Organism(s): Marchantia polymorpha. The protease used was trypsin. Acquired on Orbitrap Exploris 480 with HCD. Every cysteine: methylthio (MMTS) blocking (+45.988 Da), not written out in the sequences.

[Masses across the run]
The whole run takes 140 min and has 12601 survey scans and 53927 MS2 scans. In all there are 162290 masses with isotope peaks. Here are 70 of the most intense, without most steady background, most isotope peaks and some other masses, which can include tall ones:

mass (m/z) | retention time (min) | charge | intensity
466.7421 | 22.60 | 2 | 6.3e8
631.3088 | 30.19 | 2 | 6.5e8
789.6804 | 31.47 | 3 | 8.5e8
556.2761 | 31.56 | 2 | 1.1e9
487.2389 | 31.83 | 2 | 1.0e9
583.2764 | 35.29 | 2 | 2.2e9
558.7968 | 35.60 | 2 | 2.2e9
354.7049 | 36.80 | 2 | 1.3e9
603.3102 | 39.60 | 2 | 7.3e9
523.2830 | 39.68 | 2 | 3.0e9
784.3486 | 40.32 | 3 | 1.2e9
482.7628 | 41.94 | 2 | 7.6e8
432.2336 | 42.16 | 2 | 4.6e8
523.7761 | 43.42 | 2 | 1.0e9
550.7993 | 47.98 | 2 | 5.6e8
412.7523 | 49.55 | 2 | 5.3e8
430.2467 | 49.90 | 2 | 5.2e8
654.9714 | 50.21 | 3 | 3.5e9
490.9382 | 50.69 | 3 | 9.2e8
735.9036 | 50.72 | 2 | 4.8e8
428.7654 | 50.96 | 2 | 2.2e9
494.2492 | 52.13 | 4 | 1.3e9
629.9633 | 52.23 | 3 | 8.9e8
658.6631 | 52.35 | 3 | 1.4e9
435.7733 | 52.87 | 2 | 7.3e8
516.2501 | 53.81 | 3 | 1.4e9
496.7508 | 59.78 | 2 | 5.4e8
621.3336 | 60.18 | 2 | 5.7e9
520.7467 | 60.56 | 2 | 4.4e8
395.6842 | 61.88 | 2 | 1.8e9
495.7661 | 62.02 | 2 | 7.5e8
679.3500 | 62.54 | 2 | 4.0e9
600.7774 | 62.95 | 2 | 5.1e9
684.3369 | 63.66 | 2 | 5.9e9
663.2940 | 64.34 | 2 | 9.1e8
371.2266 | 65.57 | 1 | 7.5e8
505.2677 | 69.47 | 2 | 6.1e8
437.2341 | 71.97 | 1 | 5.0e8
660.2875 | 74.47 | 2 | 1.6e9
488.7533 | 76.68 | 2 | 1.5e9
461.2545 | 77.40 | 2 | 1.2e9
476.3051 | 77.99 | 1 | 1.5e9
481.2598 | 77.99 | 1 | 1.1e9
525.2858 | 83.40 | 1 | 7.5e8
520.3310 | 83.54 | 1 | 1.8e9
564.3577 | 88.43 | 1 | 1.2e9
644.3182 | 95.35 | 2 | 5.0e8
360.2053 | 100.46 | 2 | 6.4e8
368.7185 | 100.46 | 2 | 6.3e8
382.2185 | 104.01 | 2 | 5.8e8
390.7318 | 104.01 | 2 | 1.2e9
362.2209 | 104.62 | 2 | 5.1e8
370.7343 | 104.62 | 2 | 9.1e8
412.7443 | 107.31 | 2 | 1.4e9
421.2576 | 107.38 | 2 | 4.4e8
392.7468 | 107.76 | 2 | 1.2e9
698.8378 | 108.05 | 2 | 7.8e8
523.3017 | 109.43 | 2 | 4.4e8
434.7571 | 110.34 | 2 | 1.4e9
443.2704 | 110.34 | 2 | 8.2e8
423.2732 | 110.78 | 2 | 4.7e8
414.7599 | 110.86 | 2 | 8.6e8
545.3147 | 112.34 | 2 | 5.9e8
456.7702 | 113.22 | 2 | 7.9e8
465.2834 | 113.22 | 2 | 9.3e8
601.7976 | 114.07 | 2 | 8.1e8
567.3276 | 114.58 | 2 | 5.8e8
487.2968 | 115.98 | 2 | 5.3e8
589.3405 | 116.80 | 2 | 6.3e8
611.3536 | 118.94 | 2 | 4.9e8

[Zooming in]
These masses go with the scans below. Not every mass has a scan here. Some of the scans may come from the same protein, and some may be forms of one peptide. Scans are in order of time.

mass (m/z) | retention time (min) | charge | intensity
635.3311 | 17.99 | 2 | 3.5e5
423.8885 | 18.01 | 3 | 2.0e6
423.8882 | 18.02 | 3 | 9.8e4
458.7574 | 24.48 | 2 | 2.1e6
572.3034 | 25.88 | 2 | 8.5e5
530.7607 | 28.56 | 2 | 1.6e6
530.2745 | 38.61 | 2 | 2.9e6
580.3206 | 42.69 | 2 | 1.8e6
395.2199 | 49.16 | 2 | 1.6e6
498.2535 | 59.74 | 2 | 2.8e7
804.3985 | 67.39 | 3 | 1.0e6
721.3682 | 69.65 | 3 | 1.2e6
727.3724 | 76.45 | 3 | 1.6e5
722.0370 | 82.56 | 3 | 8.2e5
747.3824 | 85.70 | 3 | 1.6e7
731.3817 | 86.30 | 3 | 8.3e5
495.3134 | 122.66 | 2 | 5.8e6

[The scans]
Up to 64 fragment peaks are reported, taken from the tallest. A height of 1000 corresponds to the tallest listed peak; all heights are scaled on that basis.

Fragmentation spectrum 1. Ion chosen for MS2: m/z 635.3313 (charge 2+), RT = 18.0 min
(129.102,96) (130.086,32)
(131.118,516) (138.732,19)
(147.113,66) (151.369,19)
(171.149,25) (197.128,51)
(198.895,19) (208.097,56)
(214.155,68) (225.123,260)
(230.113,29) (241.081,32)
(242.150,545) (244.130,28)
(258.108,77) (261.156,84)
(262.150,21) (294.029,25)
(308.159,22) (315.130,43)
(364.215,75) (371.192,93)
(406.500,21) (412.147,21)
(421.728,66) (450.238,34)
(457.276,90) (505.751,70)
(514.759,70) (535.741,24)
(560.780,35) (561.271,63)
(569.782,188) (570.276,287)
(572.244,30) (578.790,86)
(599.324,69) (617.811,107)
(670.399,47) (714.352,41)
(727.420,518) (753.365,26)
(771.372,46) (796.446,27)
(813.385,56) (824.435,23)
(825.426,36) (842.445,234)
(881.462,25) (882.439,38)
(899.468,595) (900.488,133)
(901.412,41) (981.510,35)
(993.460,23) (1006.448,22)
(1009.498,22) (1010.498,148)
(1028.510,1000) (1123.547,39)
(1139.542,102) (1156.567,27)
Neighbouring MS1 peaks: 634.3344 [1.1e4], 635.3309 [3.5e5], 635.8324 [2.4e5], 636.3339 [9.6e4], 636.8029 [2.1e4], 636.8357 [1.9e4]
Assigned peaks:
1028.510 y10
899.468 y9
242.150 b2
727.420 y7
570.276 y11-17^2
225.123 b2-17
842.445 y8
569.782 y11-18^2
1010.498 y10-18
1139.542 y11-17
129.102 y1-18
371.192 b3
457.276 y4
578.790 y11^2
261.156 y2
258.108 QE internal
364.215 y7^2
505.751 y10-18^2
514.759 y10^2
214.155 a2
147.113 y1
421.728 y8^2
813.385 b8
197.128 PV internal
670.399 y6
315.130 QEG internal
1123.547 b11
882.439 y9-17
825.426 y8-17
981.510 a10
450.238 y9^2
130.086 y1-17
230.113 QE-28 internal
244.130 y2-17
1156.567 y11
1009.498 b10
First choice: LQEGN(deam)GGRPVNK [99%]
From: Elongation factor Ts, mitochondrial (EFTS, A0A176WAV9)

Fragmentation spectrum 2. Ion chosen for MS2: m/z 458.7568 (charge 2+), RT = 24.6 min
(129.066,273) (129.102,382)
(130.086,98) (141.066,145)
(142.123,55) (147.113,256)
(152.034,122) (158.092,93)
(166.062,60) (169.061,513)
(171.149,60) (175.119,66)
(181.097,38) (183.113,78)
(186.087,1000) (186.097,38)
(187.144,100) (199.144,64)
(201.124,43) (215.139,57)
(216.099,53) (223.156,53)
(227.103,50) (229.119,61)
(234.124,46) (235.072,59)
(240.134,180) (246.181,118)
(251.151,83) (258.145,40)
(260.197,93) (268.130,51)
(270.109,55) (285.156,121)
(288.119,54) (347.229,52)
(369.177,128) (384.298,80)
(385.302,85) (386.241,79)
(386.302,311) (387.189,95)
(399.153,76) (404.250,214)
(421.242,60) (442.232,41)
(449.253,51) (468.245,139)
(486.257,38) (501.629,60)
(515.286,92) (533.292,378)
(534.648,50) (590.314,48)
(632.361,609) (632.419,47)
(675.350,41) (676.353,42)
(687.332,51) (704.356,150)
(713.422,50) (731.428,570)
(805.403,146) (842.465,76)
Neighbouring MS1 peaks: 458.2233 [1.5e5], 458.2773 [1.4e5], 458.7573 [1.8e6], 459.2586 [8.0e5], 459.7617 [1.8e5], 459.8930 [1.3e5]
Assigned peaks:
186.087 b2
632.361 y6
731.428 y7
169.061 b2-17
129.102 y1-18
533.292 y5
147.113 y1
404.250 y4
285.156 b3
246.181 y2
130.086 y1-17
387.189 VEGT internal
158.092 a2
515.286 y5-18
386.241 y4-18
183.113 TV-18 internal
842.465 y8-17
199.144 VV internal
229.119 VE internal
171.149 VV-28 internal
421.242 y8-18^2
270.109 EGT-18 internal
288.119 EGT internal
347.229 y3
268.130 b3-17
713.422 y7-18
201.124 TV internal
258.145 y5-18^2
First choice: GQVVEGTVK [99%]
From: Elongation factor Ts, mitochondrial (EFTS, A0A176WAV9)

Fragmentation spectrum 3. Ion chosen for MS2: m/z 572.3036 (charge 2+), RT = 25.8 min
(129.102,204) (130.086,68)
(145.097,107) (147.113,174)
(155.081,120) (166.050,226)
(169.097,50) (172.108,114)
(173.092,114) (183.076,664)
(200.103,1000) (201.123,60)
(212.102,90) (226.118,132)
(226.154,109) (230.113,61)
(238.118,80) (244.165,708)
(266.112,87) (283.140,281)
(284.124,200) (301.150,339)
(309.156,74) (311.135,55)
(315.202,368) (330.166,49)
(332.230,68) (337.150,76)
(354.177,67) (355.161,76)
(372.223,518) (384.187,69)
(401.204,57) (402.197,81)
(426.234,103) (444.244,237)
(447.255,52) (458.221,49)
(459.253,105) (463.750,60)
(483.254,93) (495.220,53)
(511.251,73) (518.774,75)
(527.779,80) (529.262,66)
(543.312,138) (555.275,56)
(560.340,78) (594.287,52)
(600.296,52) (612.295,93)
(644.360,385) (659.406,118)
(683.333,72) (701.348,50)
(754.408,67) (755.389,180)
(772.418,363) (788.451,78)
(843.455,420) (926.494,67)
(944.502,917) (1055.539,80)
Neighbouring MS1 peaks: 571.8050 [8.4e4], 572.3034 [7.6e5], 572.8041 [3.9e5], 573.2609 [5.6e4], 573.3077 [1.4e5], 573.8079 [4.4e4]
Assigned peaks:
200.103 b2
944.502 y9
244.165 y2
183.076 b2-17
843.455 y8
644.360 y6
315.202 y3
772.418 y7
301.150 b3
283.140 b3-18
444.244 y4
129.102 y1-18
284.124 b3-17
755.389 y7-17
147.113 y1
543.312 y5
155.081 TA-18 internal
173.092 TA internal
172.108 a2
226.154 y2-18
145.097 TA-28 internal
426.234 y4-18
212.102 QT-18 internal
402.197 TAQT internal
1055.539 y10-17
527.779 y10-18^2
355.161 b4-17
683.333 b7-17
130.086 y1-17
926.494 y9-18
354.177 b4-18
754.408 y7-18
230.113 QT internal
463.750 y9-18^2
201.123 TV internal
401.204 TVEA internal
169.097 AP internal
330.166 TVE internal
458.221 QTVE internal
First choice: AQTAQTVEAPK [99%]
From: Elongation factor Ts, mitochondrial (EFTS, A0A176WAV9)

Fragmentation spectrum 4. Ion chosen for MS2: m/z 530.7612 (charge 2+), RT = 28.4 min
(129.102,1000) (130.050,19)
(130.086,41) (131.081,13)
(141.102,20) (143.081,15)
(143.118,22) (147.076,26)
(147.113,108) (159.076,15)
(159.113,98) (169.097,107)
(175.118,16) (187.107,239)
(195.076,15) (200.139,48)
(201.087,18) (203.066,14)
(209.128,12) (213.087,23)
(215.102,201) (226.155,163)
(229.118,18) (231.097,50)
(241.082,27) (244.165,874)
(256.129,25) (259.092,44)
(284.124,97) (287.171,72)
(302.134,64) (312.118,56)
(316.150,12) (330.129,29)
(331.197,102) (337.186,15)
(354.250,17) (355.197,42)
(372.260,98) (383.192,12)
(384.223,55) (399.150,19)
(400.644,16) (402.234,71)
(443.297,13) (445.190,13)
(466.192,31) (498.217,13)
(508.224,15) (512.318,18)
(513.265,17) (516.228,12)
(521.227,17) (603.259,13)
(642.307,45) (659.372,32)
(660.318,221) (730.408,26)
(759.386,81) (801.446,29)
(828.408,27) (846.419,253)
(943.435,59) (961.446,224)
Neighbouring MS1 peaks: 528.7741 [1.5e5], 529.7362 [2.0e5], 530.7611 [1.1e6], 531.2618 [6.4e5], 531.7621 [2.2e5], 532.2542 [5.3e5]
Assigned peaks:
129.102 y1-18
244.165 y2
846.419 y8
187.107 a2
961.446 y9
660.318 y6
215.102 b2
226.155 y2-18
147.113 y1
331.197 y3
284.124 b3-18
759.386 y7
402.234 y4
302.134 b3
943.435 y9-18
312.118 EEA-18 internal
384.223 y4-18
231.097 EE-28 internal
642.307 y6-18
259.092 EE internal
130.086 y1-17
330.129 EEA internal
828.408 y8-18
241.082 EE-18 internal
256.129 ASP internal
201.087 EA internal
229.118 VE internal
513.265 y5-18
159.076 AS internal
203.066 DS internal
445.190 SVEE internal
131.081 AS-28 internal
316.150 SVE internal
383.192 b4-18
First choice: VDSVEEASPK [99%]
From: Elongation factor Ts, mitochondrial (EFTS, A0A176WAV9)

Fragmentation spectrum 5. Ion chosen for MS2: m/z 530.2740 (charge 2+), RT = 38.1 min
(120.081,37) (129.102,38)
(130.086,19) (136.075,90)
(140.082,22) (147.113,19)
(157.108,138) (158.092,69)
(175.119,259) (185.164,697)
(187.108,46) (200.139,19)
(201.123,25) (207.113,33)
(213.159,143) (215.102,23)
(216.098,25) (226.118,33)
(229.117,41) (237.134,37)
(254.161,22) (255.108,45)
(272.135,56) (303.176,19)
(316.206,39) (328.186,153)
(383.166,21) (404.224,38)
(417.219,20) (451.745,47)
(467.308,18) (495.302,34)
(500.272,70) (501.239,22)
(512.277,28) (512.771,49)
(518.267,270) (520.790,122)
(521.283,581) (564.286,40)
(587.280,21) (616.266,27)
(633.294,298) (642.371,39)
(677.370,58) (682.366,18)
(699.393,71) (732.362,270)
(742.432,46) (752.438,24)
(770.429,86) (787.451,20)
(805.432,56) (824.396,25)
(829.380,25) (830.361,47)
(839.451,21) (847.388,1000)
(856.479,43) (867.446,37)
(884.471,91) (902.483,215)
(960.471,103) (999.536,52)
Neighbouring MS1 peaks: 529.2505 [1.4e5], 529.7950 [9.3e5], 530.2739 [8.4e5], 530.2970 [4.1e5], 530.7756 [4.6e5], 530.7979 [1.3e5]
Assigned peaks:
847.388 y8
185.164 a2
633.294 y6
518.267 y5
732.362 y7
175.119 y1
328.186 b3
213.159 b2
157.108 y1-18
960.471 y9
158.092 y1-17
830.361 y8-17
187.108 DV-28 internal
229.117 ID internal
404.224 y4
616.266 y6-17
829.380 y8-18
216.098 NT internal
201.123 ID-28 internal
215.102 DV internal
501.239 y5-17
303.176 y3
First choice: VIDVDNTAGR [99%]
From: Elongation factor Ts, mitochondrial (EFTS, A0A176WAV9)

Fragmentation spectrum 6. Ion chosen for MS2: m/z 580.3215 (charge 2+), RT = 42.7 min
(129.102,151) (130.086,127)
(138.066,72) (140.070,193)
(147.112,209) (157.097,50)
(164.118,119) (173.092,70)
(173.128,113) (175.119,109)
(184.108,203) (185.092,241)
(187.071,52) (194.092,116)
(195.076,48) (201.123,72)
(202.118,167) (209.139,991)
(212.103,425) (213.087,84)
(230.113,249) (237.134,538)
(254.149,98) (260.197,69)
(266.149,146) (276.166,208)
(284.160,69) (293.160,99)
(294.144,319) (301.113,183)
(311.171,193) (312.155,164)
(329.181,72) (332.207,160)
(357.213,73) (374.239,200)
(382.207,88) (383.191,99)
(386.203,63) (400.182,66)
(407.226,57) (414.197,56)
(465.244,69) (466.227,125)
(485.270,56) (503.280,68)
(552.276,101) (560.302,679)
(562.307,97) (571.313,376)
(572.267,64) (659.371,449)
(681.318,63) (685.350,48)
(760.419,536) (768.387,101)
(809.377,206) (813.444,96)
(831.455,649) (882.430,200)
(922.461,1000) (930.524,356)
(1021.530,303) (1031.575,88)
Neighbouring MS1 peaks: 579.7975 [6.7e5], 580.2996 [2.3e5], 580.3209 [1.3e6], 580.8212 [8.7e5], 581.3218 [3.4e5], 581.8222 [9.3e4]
Assigned peaks:
560.302 y5
831.455 y8
760.419 y7
659.371 y6
212.103 b2-18
571.313 precursor-18^2
930.524 y9
230.113 b2
147.112 y1
882.430 b9-18
374.239 y3
311.171 b3-18
301.113 GEN internal
202.118 a2
312.155 b3-17
129.102 y1-18
130.086 y1-17
173.128 TV-28 internal
768.387 b8-18
383.191 b4-17
813.444 y8-18
382.207 b4-18
1031.575 y10
213.087 b2-17
357.213 y3-17
329.181 b3
201.123 TV internal
173.092 AT internal
260.197 y2
503.280 y4
400.182 VGEN internal
407.226 y8-18^2
485.270 y4-18
414.197 GENI internal
187.071 GE internal
157.097 VG internal
First choice: QTVATVGENIK [90%]
From: Elongation factor Ts, mitochondrial (EFTS, A0A176WAV9)
Looks chimeric with: HVIQEFETR (2+), giving y1 175.119, b2 237.134, y2 276.166, y4 552.276, y5 681.318, y6 809.377, y7 922.461, y8 1021.530

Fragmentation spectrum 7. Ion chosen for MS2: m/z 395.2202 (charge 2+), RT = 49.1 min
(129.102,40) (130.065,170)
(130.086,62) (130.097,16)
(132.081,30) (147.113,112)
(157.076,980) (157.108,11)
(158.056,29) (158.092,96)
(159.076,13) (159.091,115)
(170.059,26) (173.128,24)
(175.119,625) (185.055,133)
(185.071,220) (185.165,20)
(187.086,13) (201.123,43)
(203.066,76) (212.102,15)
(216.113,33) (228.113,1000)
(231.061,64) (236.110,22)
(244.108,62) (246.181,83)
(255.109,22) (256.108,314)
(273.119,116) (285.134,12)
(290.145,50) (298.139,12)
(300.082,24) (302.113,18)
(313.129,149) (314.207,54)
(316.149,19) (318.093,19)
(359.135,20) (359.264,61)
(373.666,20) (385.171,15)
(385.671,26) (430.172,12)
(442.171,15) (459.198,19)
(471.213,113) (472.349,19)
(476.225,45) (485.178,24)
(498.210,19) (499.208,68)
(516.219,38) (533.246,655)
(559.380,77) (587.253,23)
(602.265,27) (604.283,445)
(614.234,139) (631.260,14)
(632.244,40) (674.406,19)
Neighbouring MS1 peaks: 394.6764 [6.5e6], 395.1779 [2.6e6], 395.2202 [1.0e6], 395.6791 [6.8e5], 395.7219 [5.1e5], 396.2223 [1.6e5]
Assigned peaks:
147.113 y1
246.181 y2
559.380 y5
203.066 a2
231.061 b2
130.086 y1-17
359.264 y3
129.102 y1-18
300.082 b3-18
472.349 y4
318.093 b3
674.406 y6
First choice: DDSILVK [90%]
From: Elongation factor Ts, mitochondrial (EFTS, A0A176WAV9)

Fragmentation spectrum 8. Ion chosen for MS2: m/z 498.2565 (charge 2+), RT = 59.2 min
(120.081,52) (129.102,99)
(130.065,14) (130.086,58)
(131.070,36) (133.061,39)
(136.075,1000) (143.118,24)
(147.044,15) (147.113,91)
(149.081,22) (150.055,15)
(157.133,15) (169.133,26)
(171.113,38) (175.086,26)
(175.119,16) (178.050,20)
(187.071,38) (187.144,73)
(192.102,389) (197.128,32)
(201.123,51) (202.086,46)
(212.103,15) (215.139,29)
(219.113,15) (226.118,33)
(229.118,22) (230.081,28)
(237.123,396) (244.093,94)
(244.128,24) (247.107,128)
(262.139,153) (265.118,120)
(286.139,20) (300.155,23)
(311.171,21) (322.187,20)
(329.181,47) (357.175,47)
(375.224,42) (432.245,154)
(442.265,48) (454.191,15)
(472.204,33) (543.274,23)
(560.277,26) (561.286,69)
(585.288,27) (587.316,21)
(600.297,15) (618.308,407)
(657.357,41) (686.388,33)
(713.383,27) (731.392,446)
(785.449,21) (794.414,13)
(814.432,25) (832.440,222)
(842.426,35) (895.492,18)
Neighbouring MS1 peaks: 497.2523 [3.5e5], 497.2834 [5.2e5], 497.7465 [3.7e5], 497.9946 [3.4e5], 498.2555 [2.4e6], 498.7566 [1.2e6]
Assigned peaks:
136.075 Y immonium
731.392 y7
618.308 y6
237.123 a2
832.440 y8
432.245 y4
262.139 y2
247.107 b2-18
265.118 b2
129.102 y1-18
244.093 GEG internal
147.113 y1
187.144 TL-28 internal
561.286 y5
130.086 y1-17
201.123 LD-28 internal
357.175 LGEG internal
375.224 y3
171.113 LG internal
187.071 GE internal
197.128 TL-18 internal
215.139 TL internal
713.383 y7-18
814.432 y8-18
143.118 LG-28 internal
244.128 y2-18
300.155 LGE internal
543.274 y5-18
229.118 LD internal
286.139 GLD internal
600.297 y6-18
First choice: YTLGEGLDK [99%]
From: Elongation factor Ts, mitochondrial (EFTS, A0A176WAV9)

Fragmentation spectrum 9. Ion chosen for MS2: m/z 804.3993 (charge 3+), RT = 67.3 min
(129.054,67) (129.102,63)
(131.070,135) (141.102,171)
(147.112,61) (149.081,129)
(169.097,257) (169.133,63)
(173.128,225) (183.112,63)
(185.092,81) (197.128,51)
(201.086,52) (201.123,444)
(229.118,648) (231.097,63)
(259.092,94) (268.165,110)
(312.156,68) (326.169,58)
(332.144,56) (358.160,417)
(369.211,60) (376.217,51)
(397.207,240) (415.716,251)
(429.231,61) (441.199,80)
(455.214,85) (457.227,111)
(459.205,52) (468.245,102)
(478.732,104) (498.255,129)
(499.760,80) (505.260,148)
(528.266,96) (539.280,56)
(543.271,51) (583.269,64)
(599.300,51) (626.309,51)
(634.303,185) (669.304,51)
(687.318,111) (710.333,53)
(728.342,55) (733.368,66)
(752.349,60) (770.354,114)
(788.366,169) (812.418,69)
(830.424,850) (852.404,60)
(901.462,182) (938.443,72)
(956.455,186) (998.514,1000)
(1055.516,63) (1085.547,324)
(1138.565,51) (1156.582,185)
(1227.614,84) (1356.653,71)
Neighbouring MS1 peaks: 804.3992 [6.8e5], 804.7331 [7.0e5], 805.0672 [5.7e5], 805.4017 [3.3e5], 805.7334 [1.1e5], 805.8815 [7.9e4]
Assigned peaks:
998.514 y9
830.424 y7
229.118 b2
201.123 a2
358.160 b3
1085.547 y10
169.097 PA internal
415.716 y7^2
397.207 PAVE internal
956.455 b9
1156.582 y11
634.303 y5
901.462 y8
141.102 PA-28 internal
788.366 b7
505.260 y4
770.354 b7-18
687.318 b6
457.227 b4
268.165 PAV internal
468.245 PAVEA internal
259.092 EE internal
455.214 PVEE internal
1227.614 y12
185.092 SP internal
499.760 y9^2
938.443 b9-18
1356.653 y13
812.418 y16^2
733.368 y6
583.269 PVEEQ internal
231.097 TE internal
129.102 y1-18
169.133 PV-28 internal
1055.516 b10
429.231 a4
147.112 y1
369.211 TPAV internal
326.169 PVE internal
332.144 TET internal
539.280 PAVEAA internal
201.086 EA internal
459.205 EEVT internal
669.304 b6-18
197.128 PV internal
1138.565 y11-18
376.217 y3
543.271 y10^2
First choice: VEEVTETPAVEAASPAPVEEQTK [99%]
From: Elongation factor Ts, mitochondrial (EFTS, A0A176WAV9)

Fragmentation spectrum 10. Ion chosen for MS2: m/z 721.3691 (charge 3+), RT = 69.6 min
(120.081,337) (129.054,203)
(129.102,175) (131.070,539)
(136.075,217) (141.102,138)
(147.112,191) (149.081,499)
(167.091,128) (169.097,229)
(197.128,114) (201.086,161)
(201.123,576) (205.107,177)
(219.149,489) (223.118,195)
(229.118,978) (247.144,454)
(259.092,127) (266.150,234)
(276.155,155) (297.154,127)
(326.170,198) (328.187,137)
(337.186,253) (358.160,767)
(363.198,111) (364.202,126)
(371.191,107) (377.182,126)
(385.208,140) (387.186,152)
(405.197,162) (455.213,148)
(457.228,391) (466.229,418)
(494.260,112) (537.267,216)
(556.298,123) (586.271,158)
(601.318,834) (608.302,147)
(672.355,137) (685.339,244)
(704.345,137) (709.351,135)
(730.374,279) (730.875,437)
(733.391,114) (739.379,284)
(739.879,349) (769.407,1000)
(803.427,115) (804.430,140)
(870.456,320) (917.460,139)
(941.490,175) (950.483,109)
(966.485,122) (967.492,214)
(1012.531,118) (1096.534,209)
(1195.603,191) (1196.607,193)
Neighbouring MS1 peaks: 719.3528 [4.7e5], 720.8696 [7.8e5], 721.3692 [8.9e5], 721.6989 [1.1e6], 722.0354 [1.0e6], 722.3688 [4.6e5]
Assigned peaks:
769.407 y7
229.118 b2
601.318 y5
358.160 b3
201.123 a2
730.875 y15-18^2+i
466.229 PPAAE internal
457.228 b4
739.879 y15^2+i
870.456 y8
739.379 y15^2
730.374 y15-18^2
337.186 PPAA internal
685.339 b6
266.150 PPA internal
169.097 PA internal
537.267 PPAAEA internal
967.492 y19^2
326.170 VEP internal
147.112 y1
129.102 y1-18
941.490 y9
405.197 y3
201.086 AE internal
276.155 y2
387.186 y3-18
455.213 PVEE internal
385.208 y7^2
141.102 PA-28 internal
328.187 EVV internal
672.355 y6
259.092 EE internal
556.298 b5
1012.531 y10
197.128 PV internal
494.260 PAPVE internal
950.483 b9
First choice: VEEVVEPPAAEAATPAPVEEK [99%]
From: Elongation factor Ts, mitochondrial (EFTS, A0A176WAV9)

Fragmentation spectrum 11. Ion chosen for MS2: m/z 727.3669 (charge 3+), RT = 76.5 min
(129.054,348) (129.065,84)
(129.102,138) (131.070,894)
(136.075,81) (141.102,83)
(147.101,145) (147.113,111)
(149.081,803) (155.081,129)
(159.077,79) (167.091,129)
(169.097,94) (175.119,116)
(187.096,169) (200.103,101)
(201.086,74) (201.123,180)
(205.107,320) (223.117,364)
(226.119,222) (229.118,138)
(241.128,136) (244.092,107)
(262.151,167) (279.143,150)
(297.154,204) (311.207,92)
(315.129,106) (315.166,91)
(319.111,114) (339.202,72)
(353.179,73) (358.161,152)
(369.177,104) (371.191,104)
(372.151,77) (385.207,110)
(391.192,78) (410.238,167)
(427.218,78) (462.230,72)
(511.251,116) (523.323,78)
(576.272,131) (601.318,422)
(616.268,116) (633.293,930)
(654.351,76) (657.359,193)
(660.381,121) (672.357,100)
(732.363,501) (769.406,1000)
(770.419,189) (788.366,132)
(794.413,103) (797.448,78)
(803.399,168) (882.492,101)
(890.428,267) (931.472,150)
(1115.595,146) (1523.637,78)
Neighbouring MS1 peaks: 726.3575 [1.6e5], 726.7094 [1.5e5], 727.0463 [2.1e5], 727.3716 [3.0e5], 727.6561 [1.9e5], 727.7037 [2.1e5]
Assigned peaks:
769.406 y7
601.318 y5
201.123 a2
803.399 y16-17^2
358.161 b3
129.102 y1-18
229.118 b2
788.366 b7
511.251 PAAEAA internal
147.113 y1
385.207 y7^2
369.177 PAAE internal
882.492 y8
672.357 y6
654.351 y6-18
First choice: VEEVTETPAAEAAIPAPVEEK [90%]
From: Elongation factor Ts, mitochondrial (EFTS, A0A176WAV9)

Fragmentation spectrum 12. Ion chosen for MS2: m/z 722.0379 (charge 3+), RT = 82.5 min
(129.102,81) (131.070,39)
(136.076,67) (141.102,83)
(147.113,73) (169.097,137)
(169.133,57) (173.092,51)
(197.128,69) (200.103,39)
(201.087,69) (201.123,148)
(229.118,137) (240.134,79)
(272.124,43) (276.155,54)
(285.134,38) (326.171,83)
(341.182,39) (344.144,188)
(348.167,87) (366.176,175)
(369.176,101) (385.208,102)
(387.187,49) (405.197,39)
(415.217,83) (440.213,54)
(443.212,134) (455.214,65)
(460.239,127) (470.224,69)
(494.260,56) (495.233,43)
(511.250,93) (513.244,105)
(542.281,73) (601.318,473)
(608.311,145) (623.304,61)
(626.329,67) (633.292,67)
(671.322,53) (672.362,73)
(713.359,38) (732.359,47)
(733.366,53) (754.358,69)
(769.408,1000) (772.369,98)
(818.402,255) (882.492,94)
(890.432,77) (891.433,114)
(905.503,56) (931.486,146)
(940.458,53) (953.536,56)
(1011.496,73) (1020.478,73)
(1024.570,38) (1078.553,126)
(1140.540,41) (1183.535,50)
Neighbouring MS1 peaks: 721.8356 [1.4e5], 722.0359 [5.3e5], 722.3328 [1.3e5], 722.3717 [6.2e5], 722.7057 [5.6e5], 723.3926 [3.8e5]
Assigned peaks:
769.408 y7
601.318 y5
344.144 b3
201.123 a2
169.097 PA internal
229.118 b2
443.212 b4
385.208 y7^2
369.176 PAAE internal
772.369 b7
882.492 y8
511.250 PAAEAA internal
141.102 PA-28 internal
415.217 a4
326.171 PVE internal
129.102 y1-18
240.134 PAA internal
1011.496 b10
542.281 b5
147.113 y1
201.087 AE internal
754.358 b7-18
197.128 PV internal
455.214 PVEE internal
623.304 PAPVEE internal
169.133 PV-28 internal
494.260 PAPVE internal
953.536 y9
440.213 PAAEA internal
276.155 y2
671.322 b6
940.458 b9
173.092 AE-28 internal
387.187 y3-18
272.124 AAE internal
1140.540 b11
405.197 y3
341.182 TPAA internal
1024.570 y10
First choice: VEDVVETPAAEAAIPAPVEEK [99%]
From: Elongation factor Ts, mitochondrial (EFTS, A0A176WAV9)
Looks chimeric with: EVHFLPFNPTDK (2+), giving b3 366.176, y4 460.239, b4 513.244, b5 626.329, y7 818.402, y8 931.486, y9 1078.553

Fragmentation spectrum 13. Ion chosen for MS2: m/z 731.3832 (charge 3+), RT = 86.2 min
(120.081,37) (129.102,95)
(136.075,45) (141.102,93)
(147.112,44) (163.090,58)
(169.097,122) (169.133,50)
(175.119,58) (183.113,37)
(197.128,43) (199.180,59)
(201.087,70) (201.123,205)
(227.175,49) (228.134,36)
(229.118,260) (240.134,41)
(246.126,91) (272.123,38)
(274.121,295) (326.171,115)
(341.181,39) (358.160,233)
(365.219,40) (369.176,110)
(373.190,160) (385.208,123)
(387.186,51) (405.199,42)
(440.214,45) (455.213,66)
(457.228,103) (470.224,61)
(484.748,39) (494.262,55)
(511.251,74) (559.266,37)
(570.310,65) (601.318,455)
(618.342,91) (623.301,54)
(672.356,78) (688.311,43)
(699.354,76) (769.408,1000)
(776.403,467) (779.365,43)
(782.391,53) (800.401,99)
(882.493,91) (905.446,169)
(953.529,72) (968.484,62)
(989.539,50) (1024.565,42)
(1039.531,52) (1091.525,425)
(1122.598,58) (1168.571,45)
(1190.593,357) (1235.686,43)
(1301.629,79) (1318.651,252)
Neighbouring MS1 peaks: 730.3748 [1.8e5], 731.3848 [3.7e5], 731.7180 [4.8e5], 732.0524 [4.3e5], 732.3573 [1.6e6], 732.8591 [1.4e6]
Assigned peaks:
769.408 y7
601.318 y5
229.118 b2
358.160 b3
201.123 a2
385.208 y7^2
169.097 PA internal
326.171 PVE internal
369.176 PAAE internal
457.228 b4
800.401 b7
129.102 y1-18
141.102 PA-28 internal
882.493 y8
672.356 y6
699.354 b6
511.251 PAAEAA internal
953.529 y9
201.087 AE internal
455.213 PVEE internal
570.310 b5
968.484 b9
494.262 PAPVE internal
623.301 PAPVEE internal
782.391 b7-18
1039.531 b10
387.186 y3-18
169.133 PV-28 internal
440.214 PAAEA internal
1168.571 b11
147.112 y1
197.128 PV internal
1024.565 y10
405.199 y3
240.134 PAA internal
365.219 PAPV internal
341.181 TPAA internal
272.123 AAE internal
First choice: VEEVIETPAAEAAIPAPVEEK [99%]
From: Elongation factor Ts, mitochondrial (EFTS, A0A176WAV9)

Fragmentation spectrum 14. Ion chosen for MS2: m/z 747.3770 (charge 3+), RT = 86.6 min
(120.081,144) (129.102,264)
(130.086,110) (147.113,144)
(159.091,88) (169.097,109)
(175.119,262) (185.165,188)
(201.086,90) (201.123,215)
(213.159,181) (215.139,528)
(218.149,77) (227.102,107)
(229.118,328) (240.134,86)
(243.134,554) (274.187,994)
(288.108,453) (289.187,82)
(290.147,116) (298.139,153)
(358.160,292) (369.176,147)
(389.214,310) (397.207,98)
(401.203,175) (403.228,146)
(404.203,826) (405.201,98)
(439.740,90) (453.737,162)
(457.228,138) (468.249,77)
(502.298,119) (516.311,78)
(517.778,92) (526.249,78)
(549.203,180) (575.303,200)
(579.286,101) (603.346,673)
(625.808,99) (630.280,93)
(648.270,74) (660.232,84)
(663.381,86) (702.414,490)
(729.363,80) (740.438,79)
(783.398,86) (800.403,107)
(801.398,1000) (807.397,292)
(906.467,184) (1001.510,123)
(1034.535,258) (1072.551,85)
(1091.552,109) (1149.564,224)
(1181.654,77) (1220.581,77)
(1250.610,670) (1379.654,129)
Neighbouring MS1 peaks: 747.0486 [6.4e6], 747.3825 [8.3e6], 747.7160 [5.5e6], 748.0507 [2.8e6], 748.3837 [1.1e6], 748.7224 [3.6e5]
Assigned peaks:
801.398 y7
229.118 b2
358.160 b3
129.102 y1-18
201.123 a2
575.303 y5
401.203 y7^2
298.139 PEA internal
369.176 PAAE internal
147.113 y1
457.228 b4
1001.510 y9
130.086 y1-17
800.403 b7
397.207 PEAV internal
405.201 y3
240.134 PAA internal
1072.551 y10
526.249 PEAVE internal
First choice: VEEVIETPAAEASIPEAVEEK [99%]
From: Elongation factor Ts, mitochondrial (EFTS, A0A176WAV9)

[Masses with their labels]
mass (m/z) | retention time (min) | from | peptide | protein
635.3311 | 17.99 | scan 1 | LQEGN(deam)GGRPVNK | EFTS
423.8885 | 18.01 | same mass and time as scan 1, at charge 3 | LQEGN(deam)GGRPVNK | EFTS
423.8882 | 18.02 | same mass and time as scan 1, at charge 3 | LQEGN(deam)GGRPVNK | EFTS
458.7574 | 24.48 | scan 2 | GQVVEGTVK | EFTS
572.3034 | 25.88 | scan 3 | AQTAQTVEAPK | EFTS
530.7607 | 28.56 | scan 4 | VDSVEEASPK | EFTS
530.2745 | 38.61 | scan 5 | VIDVDNTAGR | EFTS
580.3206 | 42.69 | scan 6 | QTVATVGENIK | EFTS
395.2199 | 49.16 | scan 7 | DDSILVK | EFTS
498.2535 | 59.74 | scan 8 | YTLGEGLDK | EFTS
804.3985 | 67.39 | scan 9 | VEEVTETPAVEAASPAPVEEQTK | EFTS
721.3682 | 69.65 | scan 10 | VEEVVEPPAAEAATPAPVEEK | EFTS
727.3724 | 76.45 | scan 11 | VEEVTETPAAEAAIPAPVEEK | EFTS
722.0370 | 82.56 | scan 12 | VEDVVETPAAEAAIPAPVEEK | EFTS
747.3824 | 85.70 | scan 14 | VEEVIETPAAEASIPEAVEEK | EFTS
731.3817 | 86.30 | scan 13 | VEEVIETPAAEAAIPAPVEEK | EFTS
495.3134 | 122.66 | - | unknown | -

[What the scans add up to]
- Scans 1, 2, 3, 4, 5, 6, 7, 8, 9, 10, 11, 12, 13 and 14: 14 peptides of Elongation factor Ts, mitochondrial (EFTS, A0A176WAV9). These scans cover residues 295-304, 333-344, 370-378, 629-649, 735-776, 840-881, 943-965, 1150-1156, 1161-1171, 1178-1186, 1197-1207 and 1215-1224 of its 1456 residues.